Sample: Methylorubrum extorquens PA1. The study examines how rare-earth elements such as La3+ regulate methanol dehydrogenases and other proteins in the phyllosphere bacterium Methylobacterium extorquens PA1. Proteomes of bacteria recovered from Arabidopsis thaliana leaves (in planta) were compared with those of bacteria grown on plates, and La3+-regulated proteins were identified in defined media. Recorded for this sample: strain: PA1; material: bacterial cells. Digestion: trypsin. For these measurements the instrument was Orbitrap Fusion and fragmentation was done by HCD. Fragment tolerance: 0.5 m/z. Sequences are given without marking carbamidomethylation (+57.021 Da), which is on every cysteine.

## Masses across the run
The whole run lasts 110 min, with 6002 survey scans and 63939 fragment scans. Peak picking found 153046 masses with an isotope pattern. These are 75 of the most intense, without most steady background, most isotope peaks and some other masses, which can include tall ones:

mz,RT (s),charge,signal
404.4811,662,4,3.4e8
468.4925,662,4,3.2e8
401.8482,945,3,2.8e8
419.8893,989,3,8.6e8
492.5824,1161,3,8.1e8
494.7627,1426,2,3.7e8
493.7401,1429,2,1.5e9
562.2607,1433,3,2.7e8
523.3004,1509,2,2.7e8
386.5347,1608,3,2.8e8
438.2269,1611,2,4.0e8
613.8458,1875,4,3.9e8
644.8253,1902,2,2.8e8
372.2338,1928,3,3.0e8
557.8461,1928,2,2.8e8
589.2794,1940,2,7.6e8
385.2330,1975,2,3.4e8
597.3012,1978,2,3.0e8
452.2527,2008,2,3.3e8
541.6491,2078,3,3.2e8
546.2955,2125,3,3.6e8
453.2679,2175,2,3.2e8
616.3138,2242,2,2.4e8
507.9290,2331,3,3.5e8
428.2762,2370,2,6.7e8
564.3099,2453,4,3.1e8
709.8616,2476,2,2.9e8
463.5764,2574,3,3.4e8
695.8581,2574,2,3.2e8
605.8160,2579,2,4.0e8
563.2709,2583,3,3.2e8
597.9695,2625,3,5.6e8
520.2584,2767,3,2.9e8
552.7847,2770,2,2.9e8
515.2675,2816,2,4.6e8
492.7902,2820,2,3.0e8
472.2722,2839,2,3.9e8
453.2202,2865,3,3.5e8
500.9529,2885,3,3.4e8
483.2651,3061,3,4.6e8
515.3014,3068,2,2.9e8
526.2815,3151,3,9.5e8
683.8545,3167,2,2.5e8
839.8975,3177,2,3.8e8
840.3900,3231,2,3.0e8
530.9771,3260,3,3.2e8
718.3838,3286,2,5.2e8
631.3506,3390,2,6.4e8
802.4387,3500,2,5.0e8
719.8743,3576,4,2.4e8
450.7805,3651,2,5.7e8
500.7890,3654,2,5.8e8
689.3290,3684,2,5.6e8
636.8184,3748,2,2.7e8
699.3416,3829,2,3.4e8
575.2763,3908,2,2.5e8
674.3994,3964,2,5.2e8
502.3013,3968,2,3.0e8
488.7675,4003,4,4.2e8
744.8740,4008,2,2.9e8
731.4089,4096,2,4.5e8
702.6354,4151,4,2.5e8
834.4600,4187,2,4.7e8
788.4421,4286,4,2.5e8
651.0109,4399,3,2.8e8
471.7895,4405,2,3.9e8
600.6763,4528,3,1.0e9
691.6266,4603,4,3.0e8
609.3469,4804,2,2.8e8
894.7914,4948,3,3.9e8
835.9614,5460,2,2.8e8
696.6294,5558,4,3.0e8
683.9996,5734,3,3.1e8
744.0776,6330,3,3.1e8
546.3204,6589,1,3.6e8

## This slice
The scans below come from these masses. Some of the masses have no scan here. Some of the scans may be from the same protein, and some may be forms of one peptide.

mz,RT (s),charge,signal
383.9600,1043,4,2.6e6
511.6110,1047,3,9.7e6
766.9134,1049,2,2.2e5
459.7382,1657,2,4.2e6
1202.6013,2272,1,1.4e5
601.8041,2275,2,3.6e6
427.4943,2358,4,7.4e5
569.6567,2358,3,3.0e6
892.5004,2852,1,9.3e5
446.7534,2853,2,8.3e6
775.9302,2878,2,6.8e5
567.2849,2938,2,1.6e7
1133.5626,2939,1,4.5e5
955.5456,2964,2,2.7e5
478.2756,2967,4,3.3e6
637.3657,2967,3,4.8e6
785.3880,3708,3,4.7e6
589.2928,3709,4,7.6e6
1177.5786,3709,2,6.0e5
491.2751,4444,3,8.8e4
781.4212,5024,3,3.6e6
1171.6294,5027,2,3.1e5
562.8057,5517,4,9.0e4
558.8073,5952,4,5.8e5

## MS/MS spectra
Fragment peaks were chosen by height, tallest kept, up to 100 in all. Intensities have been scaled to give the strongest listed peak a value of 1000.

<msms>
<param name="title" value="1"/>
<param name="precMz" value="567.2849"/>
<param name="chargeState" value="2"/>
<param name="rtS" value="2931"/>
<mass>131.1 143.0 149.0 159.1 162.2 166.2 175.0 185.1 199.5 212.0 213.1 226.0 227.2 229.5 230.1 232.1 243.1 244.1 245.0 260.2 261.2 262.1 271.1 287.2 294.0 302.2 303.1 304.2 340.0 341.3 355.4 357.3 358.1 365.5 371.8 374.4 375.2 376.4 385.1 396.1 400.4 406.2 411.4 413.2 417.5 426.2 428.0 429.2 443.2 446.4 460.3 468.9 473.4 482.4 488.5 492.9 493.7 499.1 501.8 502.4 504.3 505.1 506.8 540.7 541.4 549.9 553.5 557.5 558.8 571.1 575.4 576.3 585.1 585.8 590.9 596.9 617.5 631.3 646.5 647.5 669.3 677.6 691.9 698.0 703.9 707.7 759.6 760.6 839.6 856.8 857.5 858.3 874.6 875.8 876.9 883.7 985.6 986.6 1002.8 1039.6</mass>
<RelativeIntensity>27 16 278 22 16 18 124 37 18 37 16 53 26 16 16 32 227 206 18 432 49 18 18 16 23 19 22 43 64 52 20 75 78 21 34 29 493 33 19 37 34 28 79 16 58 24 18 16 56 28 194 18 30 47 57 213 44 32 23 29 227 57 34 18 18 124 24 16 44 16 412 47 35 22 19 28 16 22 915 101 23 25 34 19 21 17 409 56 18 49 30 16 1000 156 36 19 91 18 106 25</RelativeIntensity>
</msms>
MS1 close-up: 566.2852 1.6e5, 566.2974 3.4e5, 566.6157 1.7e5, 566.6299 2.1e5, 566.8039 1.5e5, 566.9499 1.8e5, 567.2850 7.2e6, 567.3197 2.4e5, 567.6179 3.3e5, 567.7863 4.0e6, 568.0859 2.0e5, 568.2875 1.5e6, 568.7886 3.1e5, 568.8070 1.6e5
Assigned peaks: 175.0 y1 +R, 304.2 y2 +E, 417.5 y3 +L, 504.3 y4 +S, 575.4 y5 +A, 646.5 y6 +A, 759.6 y7 +I, 874.6 y8 +D, 1002.8 y9 +Q, 260.2 b2 +MQ, 375.2 b3 +D, 488.5 b4 +I, 400.4 y3-NH3, 857.5 y8-NH3, 985.6 y9-NH3, 492.9 y9-H2O++, 243.1 b2-NH3, 357.3 b3-H2O, 358.1 b3-NH3, 232.1 a2, 460.3 a4, 376.4 b3 isotope, 576.3 y5 isotope, 647.5 y6 isotope, 760.6 y7 isotope, 858.3 y8-NH3 isotope, 875.8 y8 isotope, 986.6 y9-NH3 isotope
Peptide: MQDIAASLER
Est. probability: 99%
From: Helix-turn-helix transcriptional regulator (BK022_13645, A0A1S1P4R0, Methylorubrum extorquens)

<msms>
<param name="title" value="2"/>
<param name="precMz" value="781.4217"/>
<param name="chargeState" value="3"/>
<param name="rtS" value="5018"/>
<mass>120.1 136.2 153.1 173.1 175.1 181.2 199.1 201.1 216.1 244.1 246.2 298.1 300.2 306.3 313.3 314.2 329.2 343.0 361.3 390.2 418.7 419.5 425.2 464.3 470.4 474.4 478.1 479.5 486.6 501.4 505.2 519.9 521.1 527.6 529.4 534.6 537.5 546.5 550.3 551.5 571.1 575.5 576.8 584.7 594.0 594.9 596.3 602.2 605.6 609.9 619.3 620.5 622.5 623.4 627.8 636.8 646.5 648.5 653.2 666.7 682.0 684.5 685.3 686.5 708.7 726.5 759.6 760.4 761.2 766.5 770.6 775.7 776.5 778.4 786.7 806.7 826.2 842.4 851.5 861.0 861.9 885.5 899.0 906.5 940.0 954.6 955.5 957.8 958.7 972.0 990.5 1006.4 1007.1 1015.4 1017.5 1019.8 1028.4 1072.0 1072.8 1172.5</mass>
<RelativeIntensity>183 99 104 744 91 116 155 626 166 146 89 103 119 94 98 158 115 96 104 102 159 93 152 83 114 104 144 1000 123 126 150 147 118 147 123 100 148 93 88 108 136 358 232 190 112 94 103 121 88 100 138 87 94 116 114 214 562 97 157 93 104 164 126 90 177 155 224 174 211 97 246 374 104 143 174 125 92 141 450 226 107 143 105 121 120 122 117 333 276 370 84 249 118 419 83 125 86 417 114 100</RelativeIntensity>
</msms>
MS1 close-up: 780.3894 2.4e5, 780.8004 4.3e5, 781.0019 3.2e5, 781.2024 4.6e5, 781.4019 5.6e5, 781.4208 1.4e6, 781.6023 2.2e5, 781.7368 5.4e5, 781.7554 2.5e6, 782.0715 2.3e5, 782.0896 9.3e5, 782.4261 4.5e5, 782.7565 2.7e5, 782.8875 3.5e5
Assigned peaks: 175.1 y1 +R, 361.3 y2 +W, 474.4 y3 +I, 575.5 y4 +T, 646.5 y5 +A, 759.6 y6 +L, 957.8 y8 +PT, 479.5 y8++, 708.7 y12++, 786.7 y13++ +R, 1015.4 y17++, 1072.0 y18++ +I, 201.1 b2 +SI, 529.4 b5 +ISQ, 173.1 a2, 775.7 prec-H2O+++
Peptide: SIISQIERNETNPTLATIWR
Est. probability: 99%
From: Helix-turn-helix transcriptional regulator (BK022_13645, A0A1S1P4R0, Methylorubrum extorquens)

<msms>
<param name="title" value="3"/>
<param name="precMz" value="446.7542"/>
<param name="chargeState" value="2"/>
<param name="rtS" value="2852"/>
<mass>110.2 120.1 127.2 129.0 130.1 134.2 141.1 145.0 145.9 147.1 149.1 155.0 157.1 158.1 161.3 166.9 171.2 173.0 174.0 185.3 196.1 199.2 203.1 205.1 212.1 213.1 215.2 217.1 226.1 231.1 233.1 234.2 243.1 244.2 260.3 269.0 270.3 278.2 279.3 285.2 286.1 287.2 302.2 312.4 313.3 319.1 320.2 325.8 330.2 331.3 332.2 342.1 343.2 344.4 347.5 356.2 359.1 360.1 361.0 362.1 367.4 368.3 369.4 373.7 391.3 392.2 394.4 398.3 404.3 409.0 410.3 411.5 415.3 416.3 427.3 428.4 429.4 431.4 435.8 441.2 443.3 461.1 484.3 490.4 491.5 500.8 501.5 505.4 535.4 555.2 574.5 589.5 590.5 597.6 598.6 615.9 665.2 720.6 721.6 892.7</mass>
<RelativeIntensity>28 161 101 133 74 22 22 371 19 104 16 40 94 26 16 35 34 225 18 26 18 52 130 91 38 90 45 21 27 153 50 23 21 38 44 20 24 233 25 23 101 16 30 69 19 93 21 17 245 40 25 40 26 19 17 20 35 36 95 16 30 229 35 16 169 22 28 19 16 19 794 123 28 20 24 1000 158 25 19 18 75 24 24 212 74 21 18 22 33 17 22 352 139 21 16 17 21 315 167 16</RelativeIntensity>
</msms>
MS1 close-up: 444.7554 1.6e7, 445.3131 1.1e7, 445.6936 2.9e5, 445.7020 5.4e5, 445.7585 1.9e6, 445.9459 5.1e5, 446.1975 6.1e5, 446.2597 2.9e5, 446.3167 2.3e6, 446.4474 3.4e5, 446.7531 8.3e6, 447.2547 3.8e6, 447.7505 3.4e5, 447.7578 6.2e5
Assigned peaks: 147.1 y1 +K, 278.2 y2 +M, 391.3 y3 +I, 490.4 y4 +V, 589.5 y5 +V, 720.6 y6 +M, 361.0 y6++, 173.0 b2 +AT, 286.1 b3-H2O, 484.3 b5-H2O, 145.0 a2, 392.2 y3 isotope, 491.5 y4 isotope, 590.5 y5 isotope, 721.6 y6 isotope
Peptide: ATMVVIMK
Est. probability: 99%
From: Helix-turn-helix transcriptional regulator (BK022_13645, A0A1S1P4R0, Methylorubrum extorquens)

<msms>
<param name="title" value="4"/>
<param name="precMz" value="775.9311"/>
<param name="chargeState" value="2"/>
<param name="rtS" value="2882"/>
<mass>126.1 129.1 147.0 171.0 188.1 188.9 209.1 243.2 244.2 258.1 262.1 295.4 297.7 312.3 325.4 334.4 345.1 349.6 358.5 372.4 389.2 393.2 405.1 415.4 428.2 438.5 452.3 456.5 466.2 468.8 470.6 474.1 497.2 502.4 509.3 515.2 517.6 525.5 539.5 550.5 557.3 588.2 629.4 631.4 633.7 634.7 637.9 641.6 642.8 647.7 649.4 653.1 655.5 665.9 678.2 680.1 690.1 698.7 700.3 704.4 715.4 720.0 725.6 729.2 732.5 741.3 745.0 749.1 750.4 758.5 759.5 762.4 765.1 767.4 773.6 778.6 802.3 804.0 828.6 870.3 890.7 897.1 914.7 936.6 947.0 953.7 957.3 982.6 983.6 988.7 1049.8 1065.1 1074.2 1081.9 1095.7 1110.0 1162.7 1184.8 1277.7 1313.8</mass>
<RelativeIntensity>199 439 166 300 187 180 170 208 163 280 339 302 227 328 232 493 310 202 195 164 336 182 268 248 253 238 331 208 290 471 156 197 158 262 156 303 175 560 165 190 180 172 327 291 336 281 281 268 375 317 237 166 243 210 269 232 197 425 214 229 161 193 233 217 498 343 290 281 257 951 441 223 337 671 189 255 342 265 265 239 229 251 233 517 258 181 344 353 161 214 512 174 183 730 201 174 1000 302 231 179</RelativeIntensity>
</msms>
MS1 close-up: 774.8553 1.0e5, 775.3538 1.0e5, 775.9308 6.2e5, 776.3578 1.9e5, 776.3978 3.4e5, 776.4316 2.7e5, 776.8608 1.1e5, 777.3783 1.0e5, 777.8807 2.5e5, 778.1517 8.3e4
Assigned peaks: 147.0 y1 +K, 389.2 y3 +NQ, 502.4 y4 +L, 778.6 y6 +YI, 647.7 y11++, 725.6 y12++ +R, 773.6 b7, 936.6 b8 +Y, 1049.8 b9 +I, 525.5 b9++, 1162.7 b10 +L, 372.4 y3-NH3, 258.1 b2 or y2-NH3
Peptide: TRTETALYILNQK
Est. probability: 90%
From: Ribonuclease E (rne, B7KYL2, Methylorubrum extorquens)

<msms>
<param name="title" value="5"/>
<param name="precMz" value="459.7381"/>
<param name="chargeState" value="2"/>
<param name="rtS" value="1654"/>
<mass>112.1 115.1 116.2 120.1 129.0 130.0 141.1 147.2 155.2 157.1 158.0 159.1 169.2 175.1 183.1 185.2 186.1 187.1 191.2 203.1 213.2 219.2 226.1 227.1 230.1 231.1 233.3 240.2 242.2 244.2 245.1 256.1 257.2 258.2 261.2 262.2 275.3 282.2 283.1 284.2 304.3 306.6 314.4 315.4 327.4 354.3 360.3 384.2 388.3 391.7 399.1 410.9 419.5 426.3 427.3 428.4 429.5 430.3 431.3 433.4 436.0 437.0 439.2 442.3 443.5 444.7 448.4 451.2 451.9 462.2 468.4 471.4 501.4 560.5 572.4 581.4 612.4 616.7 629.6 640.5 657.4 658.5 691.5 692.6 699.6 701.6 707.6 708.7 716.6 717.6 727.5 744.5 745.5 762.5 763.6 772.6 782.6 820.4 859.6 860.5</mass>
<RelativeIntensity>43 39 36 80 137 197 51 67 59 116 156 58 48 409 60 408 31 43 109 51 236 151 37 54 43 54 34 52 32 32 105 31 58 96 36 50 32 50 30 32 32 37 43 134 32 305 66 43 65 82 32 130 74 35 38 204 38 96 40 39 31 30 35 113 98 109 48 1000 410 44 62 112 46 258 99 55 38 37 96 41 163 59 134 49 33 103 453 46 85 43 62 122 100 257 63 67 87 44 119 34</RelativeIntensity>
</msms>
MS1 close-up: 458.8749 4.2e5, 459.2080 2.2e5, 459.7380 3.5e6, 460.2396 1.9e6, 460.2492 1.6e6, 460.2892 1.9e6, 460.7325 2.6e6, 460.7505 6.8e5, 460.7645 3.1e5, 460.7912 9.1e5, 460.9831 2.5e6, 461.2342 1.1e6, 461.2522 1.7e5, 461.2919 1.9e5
Assigned peaks: 175.1 y1 +R, 448.4 y3 +WS, 691.5 y5 +GW, 762.5 y6 +A, 471.4 b4, 657.4 b5 +W, 744.5 b6 +S, 430.3 y3-H2O, 640.5 b5-NH3, 727.5 b6-NH3, 257.2 a3, 451.2 prec-H2O++, 658.5 b5 isotope, 692.6 y5 isotope, 763.6 y6 isotope
Peptide: RAGWWSR
Est. probability: 75%
From: Ribonuclease E (rne, B7KYL2, Methylorubrum extorquens), if the peptide is right

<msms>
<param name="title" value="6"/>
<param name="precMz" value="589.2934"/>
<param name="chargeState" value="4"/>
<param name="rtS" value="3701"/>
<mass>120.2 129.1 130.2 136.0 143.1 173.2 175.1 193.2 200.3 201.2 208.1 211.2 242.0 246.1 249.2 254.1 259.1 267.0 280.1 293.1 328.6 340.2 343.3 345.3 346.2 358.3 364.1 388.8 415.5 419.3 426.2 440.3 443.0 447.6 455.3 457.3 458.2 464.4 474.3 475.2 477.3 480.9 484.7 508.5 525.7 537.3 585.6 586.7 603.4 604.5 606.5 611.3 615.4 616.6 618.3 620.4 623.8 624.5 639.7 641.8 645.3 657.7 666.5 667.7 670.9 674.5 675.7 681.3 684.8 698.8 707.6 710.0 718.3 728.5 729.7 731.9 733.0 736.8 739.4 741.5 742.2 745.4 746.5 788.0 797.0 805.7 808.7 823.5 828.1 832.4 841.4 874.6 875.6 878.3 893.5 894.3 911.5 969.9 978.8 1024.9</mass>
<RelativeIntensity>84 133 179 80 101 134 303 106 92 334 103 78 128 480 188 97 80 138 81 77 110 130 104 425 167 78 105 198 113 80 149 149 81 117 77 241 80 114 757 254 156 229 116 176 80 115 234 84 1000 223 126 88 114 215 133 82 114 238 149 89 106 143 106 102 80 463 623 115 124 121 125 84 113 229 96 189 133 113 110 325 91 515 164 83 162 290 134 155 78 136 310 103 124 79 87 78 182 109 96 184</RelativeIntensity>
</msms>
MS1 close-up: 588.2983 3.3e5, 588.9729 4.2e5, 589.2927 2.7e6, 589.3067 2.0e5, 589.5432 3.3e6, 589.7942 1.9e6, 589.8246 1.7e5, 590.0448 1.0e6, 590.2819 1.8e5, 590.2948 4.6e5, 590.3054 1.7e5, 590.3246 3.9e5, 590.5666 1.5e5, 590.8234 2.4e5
Assigned peaks: 175.1 y1 +R, 246.1 y2 +A, 345.3 y3 +V, 474.3 y4 +E, 603.4 y5 +E, 674.5 y6 +A, 745.4 y7 +A, 874.6 y8 +E, 808.7 y15++, 739.4 b6, 911.5 b8 +TA, 805.7 b14++, 249.2 b2-H2O, 477.3 b4-H2O, 893.5 b8-H2O, 675.7 b12-H2O++, 475.2 y4 isotope, 604.5 y5 isotope, 746.5 y7 isotope
Peptide: EHDIEDTALKTNLEAAEEVAR
Est. probability: 99%
From: Ribonuclease E (rne, B7KYL2, Methylorubrum extorquens)

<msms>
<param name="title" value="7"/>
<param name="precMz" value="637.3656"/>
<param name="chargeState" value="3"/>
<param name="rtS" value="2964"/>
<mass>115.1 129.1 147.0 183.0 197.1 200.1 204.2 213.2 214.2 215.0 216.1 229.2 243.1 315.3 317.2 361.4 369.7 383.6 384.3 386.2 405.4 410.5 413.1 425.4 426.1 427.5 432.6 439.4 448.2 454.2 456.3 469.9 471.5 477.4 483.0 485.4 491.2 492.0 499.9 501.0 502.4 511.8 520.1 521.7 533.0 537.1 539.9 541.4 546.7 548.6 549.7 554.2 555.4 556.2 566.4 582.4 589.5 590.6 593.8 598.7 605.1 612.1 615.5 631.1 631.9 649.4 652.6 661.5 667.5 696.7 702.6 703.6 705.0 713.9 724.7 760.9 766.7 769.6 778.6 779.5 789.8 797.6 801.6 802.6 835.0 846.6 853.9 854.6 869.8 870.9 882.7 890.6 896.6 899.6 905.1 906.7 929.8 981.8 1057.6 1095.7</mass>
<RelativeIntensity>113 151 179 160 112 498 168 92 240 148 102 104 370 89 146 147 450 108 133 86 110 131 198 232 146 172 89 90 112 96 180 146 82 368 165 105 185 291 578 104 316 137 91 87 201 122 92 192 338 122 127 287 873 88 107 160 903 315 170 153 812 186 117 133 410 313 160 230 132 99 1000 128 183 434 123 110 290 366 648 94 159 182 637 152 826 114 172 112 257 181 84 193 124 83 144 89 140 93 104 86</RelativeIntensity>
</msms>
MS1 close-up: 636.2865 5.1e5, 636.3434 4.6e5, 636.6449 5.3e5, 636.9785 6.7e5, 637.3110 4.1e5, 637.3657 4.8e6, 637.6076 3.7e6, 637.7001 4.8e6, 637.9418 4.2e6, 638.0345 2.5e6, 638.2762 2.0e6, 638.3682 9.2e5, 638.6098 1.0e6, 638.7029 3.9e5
Assigned peaks: 147.0 y1 +K, 204.2 y2 +G, 317.2 y3 +L, 502.4 y5 +GQ, 589.5 y6 +S, 702.6 y7 +L, 801.6 y8 +V, 929.8 y9 +Q, 1057.6 y11 +GA, 214.2 b2 +GR, 439.4 b4 +PK, 667.5 b6 +DL, 766.7 b7 +V, 981.8 b10 +SGA, 555.4 b11++ +Q, 605.1 b12++ +V, 661.5 b13++ +L, 705.0 b14++ +S, 797.6 b16++ +GQ, 882.7 b18++ +LG, 649.4 b6-H2O, 546.7 b11-H2O++, 427.5 b8++ or y4-H2O, 590.6 y6 isotope, 703.6 y7 isotope, 802.6 y8 isotope
Peptide: GRPKDLVSGAQVLSGQLGK
Est. probability: 99%
From: Helix-turn-helix transcriptional regulator (BK022_13645, A0A1S1P4R0, Methylorubrum extorquens)

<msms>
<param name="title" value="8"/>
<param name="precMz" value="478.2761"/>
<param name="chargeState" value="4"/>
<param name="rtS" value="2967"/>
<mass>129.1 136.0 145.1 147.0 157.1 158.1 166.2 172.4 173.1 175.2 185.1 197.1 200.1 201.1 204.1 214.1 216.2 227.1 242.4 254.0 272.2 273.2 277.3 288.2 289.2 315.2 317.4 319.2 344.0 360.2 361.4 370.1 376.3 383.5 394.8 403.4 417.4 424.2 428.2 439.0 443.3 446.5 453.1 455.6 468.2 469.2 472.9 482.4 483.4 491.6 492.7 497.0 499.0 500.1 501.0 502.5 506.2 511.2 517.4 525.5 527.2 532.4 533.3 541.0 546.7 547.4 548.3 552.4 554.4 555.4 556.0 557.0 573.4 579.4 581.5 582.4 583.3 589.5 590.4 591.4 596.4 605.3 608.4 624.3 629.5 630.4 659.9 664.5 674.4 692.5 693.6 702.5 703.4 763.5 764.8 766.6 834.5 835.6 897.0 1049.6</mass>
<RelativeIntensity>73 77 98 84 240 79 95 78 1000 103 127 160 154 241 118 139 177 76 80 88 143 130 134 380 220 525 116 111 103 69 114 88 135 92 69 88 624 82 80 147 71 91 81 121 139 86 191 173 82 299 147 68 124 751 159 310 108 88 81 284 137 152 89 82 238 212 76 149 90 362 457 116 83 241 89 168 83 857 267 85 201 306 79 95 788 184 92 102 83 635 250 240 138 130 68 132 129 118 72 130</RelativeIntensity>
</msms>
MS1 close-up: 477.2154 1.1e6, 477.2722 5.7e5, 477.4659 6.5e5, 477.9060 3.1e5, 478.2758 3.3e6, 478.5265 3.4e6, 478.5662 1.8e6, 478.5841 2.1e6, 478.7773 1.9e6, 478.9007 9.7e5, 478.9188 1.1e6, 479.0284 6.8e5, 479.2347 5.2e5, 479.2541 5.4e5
The same neutral mass as scan 7, in a different charge state and at about the same time. The peaks in common include scan 7's b7, b11++, b12++, y2, y3, y5, y6 and y7.
Assigned peaks: 204.1 y2 +GK, 317.4 y3 +L, 502.5 y5 +GQ, 589.5 y6 +S, 702.5 y7 +L, 554.4 b5, 766.6 b7 +LV, 491.6 b10++ +SGA, 555.4 b11++ +Q, 605.3 b12++ +V, 590.4 y6 isotope, 703.4 y7 isotope
Peptide: GRPKDLVSGAQVLSGQLGK
Est. probability: 99%
From: Helix-turn-helix transcriptional regulator (BK022_13645, A0A1S1P4R0, Methylorubrum extorquens)

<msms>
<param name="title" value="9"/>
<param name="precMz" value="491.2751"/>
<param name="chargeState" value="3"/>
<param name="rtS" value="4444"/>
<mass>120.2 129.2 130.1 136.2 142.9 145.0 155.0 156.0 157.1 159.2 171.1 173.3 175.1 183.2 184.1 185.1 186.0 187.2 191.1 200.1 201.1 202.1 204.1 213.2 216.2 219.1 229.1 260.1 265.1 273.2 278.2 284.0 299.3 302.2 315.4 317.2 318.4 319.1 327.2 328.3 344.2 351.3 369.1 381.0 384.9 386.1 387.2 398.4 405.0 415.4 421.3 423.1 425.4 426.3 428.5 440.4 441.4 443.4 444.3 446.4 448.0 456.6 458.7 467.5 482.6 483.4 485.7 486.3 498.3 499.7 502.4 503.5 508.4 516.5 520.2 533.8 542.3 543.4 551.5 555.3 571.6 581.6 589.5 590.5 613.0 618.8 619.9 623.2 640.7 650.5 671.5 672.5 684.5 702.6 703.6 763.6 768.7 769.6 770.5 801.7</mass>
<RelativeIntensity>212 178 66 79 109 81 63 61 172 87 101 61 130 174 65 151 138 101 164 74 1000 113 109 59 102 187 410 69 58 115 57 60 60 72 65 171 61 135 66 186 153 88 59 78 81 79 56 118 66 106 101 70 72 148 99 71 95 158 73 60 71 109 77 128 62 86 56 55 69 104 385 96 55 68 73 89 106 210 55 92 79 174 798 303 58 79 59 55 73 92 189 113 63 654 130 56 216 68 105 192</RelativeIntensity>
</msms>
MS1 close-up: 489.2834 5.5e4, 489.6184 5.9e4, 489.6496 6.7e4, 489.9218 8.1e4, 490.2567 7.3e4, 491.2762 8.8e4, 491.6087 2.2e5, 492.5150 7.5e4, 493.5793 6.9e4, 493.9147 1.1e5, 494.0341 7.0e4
Relative to scan 7, this peptide measures about 438.27 Da lighter. The peaks in common include scan 7's y3, y5, y6 and y7. Shifted by that mass: that scan's b6 to 229.1 (b2 here), b7 to 328.3 (b3 here), b10 to 543.4 (b6 here).
Assigned peaks: 317.2 y3 +LGK, 159.2 y3++, 502.4 y5 +GQ, 589.5 y6 +S, 702.6 y7 +L, 229.1 b2 +DL, 328.3 b3 +V, 415.4 b4 +S, 543.4 b6 +GA, 671.5 b7 +Q, 770.5 b8 +V, 299.3 y3-H2O, 503.5 y5 isotope, 590.5 y6 isotope, 703.6 y7 isotope
Peptide: DLVSGAQVLSGQLGK
Est. probability: 99%
From: Helix-turn-helix transcriptional regulator (BK022_13645, A0A1S1P4R0, Methylorubrum extorquens)

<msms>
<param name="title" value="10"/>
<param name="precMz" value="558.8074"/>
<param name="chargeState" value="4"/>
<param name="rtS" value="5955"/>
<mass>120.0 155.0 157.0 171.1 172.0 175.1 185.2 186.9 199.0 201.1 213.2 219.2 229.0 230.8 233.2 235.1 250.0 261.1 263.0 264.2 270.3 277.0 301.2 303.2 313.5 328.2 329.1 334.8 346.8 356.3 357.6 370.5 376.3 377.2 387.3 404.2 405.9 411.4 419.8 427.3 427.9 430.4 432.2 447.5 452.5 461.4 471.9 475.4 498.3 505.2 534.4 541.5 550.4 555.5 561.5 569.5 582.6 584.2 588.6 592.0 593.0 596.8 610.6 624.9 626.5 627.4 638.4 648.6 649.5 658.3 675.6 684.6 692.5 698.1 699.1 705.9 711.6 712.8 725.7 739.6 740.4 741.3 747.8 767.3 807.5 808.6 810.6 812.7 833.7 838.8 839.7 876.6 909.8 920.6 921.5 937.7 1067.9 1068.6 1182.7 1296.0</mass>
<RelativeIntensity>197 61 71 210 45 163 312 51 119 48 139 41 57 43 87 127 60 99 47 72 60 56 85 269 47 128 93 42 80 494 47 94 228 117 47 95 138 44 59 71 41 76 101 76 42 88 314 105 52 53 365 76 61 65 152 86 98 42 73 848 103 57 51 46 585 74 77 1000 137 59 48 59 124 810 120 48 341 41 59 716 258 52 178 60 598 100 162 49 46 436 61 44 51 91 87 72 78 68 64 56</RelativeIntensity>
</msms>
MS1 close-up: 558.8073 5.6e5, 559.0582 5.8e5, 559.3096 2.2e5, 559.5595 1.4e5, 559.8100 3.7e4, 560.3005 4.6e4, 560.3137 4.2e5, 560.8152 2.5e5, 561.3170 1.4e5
Assigned peaks: 175.1 y1 +R, 303.2 y2 +K, 432.2 y3 +E, 561.5 y4 +E, 692.5 y5 +M, 346.8 y5++, 807.5 y6 +D, 920.6 y7 +I, 534.4 y8++ +F, 1182.7 y9 +D, 592.0 y9++, 648.6 y10++ +I, 698.1 y11++ +V, 747.8 y12++ +V, 270.3 b2 +LR, 569.5 b5 +DLA, 626.5 b6 +G, 739.6 b7 +L, 370.5 b7++, 838.8 b8 +V, 937.7 b9 +V, 711.6 a7, 810.6 a8, 120.0 Imm-F, 627.4 b6 isotope, 740.4 b7 isotope, 808.6 y6 isotope, 839.7 b8 isotope
Peptide: LRDLAGLVVIDFIDMEEKR
Est. probability: 99%
From: Ribonuclease E (rne, B7KYL2, Methylorubrum extorquens)

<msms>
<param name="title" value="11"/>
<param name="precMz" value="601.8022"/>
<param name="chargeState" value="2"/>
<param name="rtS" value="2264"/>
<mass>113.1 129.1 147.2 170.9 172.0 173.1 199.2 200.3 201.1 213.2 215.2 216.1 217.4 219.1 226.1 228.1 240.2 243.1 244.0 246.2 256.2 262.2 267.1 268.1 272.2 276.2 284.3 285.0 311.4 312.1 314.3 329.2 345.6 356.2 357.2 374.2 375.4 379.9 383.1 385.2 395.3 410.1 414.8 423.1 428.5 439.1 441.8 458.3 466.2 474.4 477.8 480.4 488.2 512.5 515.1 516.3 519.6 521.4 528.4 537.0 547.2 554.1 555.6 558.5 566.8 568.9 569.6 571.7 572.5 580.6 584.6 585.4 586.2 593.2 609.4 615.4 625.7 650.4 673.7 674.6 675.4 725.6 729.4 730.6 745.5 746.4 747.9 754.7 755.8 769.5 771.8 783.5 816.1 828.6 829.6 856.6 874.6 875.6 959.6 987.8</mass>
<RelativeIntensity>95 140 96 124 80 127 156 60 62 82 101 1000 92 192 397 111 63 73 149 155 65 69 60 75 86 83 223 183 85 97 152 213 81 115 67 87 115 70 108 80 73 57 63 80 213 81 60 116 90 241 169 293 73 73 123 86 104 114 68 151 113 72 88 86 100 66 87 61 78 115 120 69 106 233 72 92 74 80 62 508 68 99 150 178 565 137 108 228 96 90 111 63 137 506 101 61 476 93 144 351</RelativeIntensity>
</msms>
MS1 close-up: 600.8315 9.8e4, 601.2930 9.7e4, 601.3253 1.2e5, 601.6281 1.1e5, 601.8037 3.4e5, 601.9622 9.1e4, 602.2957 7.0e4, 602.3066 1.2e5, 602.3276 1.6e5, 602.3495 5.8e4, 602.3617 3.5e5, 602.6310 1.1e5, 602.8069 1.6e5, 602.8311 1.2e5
Compared with scan 6, the neutral mass is about 1151.55 Da lighter. Shared peaks include scan 6's y2, y4, y6, y7 and y8.
Assigned peaks: 246.2 y2 +AR, 474.4 y4 +EV, 674.6 y6 +AE, 745.5 y7 +A, 874.6 y8 +E, 987.8 y9 +L, 216.1 b2 +TN, 329.2 b3 +L, 458.3 b4 +E, 729.4 b7 +AAE, 585.4 y5-H2O, 856.6 y8-H2O, 199.2 b2-NH3, 312.1 b3-NH3, 593.2 prec-H2O++, 675.4 y6 isotope, 746.4 y7 isotope, 875.6 y8 isotope
Peptide: TNLEAAEEVAR
Est. probability: 99%
From: Ribonuclease E (rne, B7KYL2, Methylorubrum extorquens)

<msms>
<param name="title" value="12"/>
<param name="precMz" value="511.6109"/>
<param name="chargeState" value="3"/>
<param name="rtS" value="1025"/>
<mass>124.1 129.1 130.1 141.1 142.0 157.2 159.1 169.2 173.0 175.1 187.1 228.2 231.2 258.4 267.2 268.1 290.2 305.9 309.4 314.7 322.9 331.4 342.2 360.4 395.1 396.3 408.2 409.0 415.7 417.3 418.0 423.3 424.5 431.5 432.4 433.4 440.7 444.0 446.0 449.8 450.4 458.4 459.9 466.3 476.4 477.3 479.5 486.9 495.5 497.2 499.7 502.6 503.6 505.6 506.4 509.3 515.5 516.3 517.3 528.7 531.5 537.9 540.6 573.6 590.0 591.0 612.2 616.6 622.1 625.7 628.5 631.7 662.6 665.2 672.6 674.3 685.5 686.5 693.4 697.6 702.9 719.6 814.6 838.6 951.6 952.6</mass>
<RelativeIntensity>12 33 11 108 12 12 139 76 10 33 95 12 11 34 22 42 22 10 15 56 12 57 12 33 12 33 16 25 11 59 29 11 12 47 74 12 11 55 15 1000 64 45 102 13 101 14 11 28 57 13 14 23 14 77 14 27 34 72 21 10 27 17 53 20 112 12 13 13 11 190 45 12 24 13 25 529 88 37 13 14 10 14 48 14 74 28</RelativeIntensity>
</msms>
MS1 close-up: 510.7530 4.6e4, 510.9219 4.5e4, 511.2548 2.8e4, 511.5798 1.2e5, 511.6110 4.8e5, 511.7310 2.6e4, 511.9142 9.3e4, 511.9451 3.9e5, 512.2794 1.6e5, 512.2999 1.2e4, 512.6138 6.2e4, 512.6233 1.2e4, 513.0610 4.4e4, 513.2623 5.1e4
Assigned peaks: 331.4 y3 +GVR, 432.4 y4 +T, 628.5 y6 +PV, 685.5 y7 +G, 814.6 y8 +E, 951.6 y9 +H, 476.4 y9++, 540.6 y10++ +K, 590.0 y11++ +V, 625.7 y12++ +A, 674.3 y13++ +P, 449.8 y13+++, 187.1 b2 +GE, 360.4 b7++, 169.2 b2-H2O, 159.1 a2, 433.4 y4 isotope, 686.5 y7 isotope, 952.6 y9 isotope
Peptide: GEPAVKHEGPVTGVR
Est. probability: 99%
From: Ribonuclease E (rne, B7KYL2, Methylorubrum extorquens)

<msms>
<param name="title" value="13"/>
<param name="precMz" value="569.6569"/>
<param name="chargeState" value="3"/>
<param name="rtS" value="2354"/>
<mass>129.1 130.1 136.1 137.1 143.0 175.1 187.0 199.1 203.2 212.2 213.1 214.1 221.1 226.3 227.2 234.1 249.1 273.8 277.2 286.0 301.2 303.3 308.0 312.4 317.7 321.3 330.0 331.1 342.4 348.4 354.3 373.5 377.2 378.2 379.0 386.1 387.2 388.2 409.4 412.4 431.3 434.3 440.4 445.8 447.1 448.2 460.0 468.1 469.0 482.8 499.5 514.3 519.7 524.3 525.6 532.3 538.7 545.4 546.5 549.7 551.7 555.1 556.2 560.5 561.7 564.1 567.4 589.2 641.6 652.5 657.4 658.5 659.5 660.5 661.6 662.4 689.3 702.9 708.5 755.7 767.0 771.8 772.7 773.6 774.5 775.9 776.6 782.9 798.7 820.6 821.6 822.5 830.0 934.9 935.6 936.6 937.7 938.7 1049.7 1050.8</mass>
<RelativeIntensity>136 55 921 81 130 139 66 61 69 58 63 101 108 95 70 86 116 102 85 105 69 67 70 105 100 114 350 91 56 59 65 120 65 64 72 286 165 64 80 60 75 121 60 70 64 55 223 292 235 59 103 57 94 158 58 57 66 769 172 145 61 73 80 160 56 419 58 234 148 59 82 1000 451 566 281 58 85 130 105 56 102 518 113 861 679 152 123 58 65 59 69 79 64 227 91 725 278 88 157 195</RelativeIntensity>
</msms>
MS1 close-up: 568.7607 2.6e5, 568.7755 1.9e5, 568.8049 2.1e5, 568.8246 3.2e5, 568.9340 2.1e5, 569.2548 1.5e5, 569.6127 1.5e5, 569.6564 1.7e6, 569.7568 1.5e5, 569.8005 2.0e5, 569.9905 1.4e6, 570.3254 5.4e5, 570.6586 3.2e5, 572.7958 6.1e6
Compared with scan 4, this peptide measures about 156.10 Da heavier. The peaks in common include that scan's b7, b8, b9 and b9++. Moved by the same mass: that scan's y1 to 303.3 (y2 here), y3 to 545.4 (y4 here), y4 to 658.5 (y5 here).
Assigned peaks: 303.3 y2 +KR, 431.3 y3 +Q, 545.4 y4 +N, 658.5 y5 +L, 330.0 y5++, 771.8 y6 +I, 468.1 y7++ +Y, 660.5 b6, 773.6 b7 +L, 936.6 b8 +Y, 1049.7 b9 +I, 525.6 b9++, 702.9 b12++ +LNQ, 767.0 b13++ +K, 342.4 b3-NH3, 564.1 prec-H2O+++, 136.1 Imm-Y, 546.5 y4 isotope, 659.5 y5 isotope, 661.6 b6 isotope, 772.7 y6 isotope, 937.7 b8 isotope
Peptide: TRTETALYILNQKR
Est. probability: 98%
From: Ribonuclease E (rne, B7KYL2, Methylorubrum extorquens)

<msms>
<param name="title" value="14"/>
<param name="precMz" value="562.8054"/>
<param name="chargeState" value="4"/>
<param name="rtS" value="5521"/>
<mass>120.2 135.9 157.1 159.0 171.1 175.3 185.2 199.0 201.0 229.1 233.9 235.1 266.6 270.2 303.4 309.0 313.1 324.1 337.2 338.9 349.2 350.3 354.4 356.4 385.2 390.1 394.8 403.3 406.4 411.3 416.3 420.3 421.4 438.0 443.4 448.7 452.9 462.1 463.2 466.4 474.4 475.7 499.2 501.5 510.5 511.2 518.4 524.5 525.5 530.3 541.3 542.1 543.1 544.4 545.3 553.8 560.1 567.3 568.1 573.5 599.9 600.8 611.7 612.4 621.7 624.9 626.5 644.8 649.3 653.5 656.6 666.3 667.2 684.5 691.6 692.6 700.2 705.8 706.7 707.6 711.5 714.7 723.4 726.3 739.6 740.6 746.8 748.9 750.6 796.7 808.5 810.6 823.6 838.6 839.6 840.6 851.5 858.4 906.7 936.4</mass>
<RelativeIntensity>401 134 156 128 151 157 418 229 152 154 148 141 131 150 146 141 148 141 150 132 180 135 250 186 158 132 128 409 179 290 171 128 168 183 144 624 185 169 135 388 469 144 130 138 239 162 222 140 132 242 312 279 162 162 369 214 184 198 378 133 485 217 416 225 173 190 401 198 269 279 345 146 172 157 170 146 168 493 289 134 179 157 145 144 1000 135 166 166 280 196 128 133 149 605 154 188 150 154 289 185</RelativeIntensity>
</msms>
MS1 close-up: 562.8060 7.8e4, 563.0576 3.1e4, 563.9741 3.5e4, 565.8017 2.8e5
Compared with scan 10, this peptide measures about 15.99 Da heavier. The peaks in common include that scan's b2, b6, b7, b8, y1 and y2. Shifted by that mass, divided by the ion's charge: scan 10's y6 to 823.6, y7 to 936.4, y9++ to 599.9, y10++ to 656.6, y11++ to 705.8.
Assigned peaks: 175.3 y1 +R, 303.4 y2 +K, 823.6 y6, 936.4 y7 +I, 599.9 y9++ +DF, 656.6 y10++ +I, 705.8 y11++ +V, 840.6 y14++ +GLV, 270.2 b2 +LR, 135.9 b2++, 385.2 b3 +D, 626.5 b6 +LAG, 739.6 b7 +L, 838.6 b8 +V, 120.2 Imm-F, 740.6 b7 isotope, 839.6 b8 isotope
Peptide: LRDLAGLVVIDFIDM[Oxidation]EEKR
Est. probability: 99%
From: Ribonuclease E (rne, B7KYL2, Methylorubrum extorquens)

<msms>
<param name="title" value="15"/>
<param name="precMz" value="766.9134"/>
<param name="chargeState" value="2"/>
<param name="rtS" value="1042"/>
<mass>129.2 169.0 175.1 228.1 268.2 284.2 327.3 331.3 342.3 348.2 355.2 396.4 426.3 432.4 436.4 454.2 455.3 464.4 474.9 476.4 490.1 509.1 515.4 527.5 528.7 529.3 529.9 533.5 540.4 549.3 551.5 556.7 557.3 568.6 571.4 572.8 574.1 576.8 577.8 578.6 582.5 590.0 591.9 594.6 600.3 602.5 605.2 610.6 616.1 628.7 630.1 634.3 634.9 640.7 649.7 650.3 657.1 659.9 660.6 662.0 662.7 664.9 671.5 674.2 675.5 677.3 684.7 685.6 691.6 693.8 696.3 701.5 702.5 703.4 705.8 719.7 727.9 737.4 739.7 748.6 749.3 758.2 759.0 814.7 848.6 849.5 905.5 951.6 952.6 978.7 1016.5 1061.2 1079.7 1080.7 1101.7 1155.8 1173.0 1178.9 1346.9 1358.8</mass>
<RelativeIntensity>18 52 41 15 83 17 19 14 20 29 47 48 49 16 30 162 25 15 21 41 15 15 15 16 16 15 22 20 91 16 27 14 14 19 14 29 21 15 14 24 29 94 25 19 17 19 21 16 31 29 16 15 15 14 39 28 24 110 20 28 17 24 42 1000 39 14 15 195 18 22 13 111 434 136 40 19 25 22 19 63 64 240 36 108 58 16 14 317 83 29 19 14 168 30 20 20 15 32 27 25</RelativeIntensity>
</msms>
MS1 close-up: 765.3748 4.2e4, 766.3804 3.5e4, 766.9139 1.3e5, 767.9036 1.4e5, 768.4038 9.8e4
The same neutral mass as scan 12, at another charge and at about the same time. Recurring here: scan 12's y7, y8, y9, y9++, y10++, y11++ and y13++.
Assigned peaks: 175.1 y1 +R, 685.6 y7, 814.7 y8 +E, 951.6 y9 +H, 476.4 y9++, 1079.7 y10 +K, 540.4 y10++, 1178.9 y11 +V, 590.0 y11++, 1346.9 y13 +PA, 674.2 y13++, 355.2 b4, 454.2 b5 +V, 582.5 b6 +K, 848.6 b8 +HE, 1358.8 b14, 436.4 b5-H2O, 701.5 b7-H2O, 702.5 b7-NH3, 426.3 a5, 758.2 prec-H2O++, 455.3 b5 isotope, 703.4 b7-NH3 isotope, 849.5 b8 isotope, 952.6 y9 isotope, 1080.7 y10 isotope
Peptide: GEPAVKHEGPVTGVR
Est. probability: 99%
From: Ribonuclease E (rne, B7KYL2, Methylorubrum extorquens)

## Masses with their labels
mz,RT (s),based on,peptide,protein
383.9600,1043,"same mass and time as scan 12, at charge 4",GEPAVKHEGPVTGVR,rne
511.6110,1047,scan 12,GEPAVKHEGPVTGVR,rne
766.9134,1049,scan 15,GEPAVKHEGPVTGVR,rne
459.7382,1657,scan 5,RAGWWSR (uncertain),"rne, if the peptide is right"
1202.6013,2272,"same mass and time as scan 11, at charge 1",TNLEAAEEVAR,rne
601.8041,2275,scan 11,TNLEAAEEVAR,rne
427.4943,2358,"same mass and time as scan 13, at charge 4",TRTETALYILNQKR,rne
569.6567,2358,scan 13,TRTETALYILNQKR,rne
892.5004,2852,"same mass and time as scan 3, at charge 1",ATMVVIMK,Helix-turn-helix transcriptional regulator (A0A1S1P4R0)
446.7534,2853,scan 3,ATMVVIMK,Helix-turn-helix transcriptional regulator (A0A1S1P4R0)
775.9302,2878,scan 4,TRTETALYILNQK,rne
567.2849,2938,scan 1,MQDIAASLER,Helix-turn-helix transcriptional regulator (A0A1S1P4R0)
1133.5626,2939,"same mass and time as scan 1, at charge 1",MQDIAASLER,Helix-turn-helix transcriptional regulator (A0A1S1P4R0)
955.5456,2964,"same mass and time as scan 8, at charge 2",GRPKDLVSGAQVLSGQLGK,Helix-turn-helix transcriptional regulator (A0A1S1P4R0)
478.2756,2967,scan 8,GRPKDLVSGAQVLSGQLGK,Helix-turn-helix transcriptional regulator (A0A1S1P4R0)
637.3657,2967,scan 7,GRPKDLVSGAQVLSGQLGK,Helix-turn-helix transcriptional regulator (A0A1S1P4R0)
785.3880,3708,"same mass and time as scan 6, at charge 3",EHDIEDTALKTNLEAAEEVAR,rne
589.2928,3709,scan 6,EHDIEDTALKTNLEAAEEVAR,rne
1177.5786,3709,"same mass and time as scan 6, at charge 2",EHDIEDTALKTNLEAAEEVAR,rne
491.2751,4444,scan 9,DLVSGAQVLSGQLGK,Helix-turn-helix transcriptional regulator (A0A1S1P4R0)
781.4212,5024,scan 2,SIISQIERNETNPTLATIWR,Helix-turn-helix transcriptional regulator (A0A1S1P4R0)
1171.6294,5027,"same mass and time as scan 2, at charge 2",SIISQIERNETNPTLATIWR,Helix-turn-helix transcriptional regulator (A0A1S1P4R0)
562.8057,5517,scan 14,LRDLAGLVVIDFIDM[Oxidation]EEKR,rne
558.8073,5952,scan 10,LRDLAGLVVIDFIDMEEKR,rne

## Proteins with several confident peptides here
- Scans 1, 2, 3, 7, 8 and 9: 5 peptides of Helix-turn-helix transcriptional regulator (BK022_13645, A0A1S1P4R0, Methylorubrum extorquens). These scans cover residues 1-29, 54-73 and 197-204 of its 209 residues.
- Scans 4, 6, 10, 11, 12, 13, 14 and 15: 6 peptides of Ribonuclease E (rne, B7KYL2, Methylorubrum extorquens). These scans cover residues 580-600, 604-622, 711-724 and 757-771 of its 1046 residues. Scan 5 may belong here too.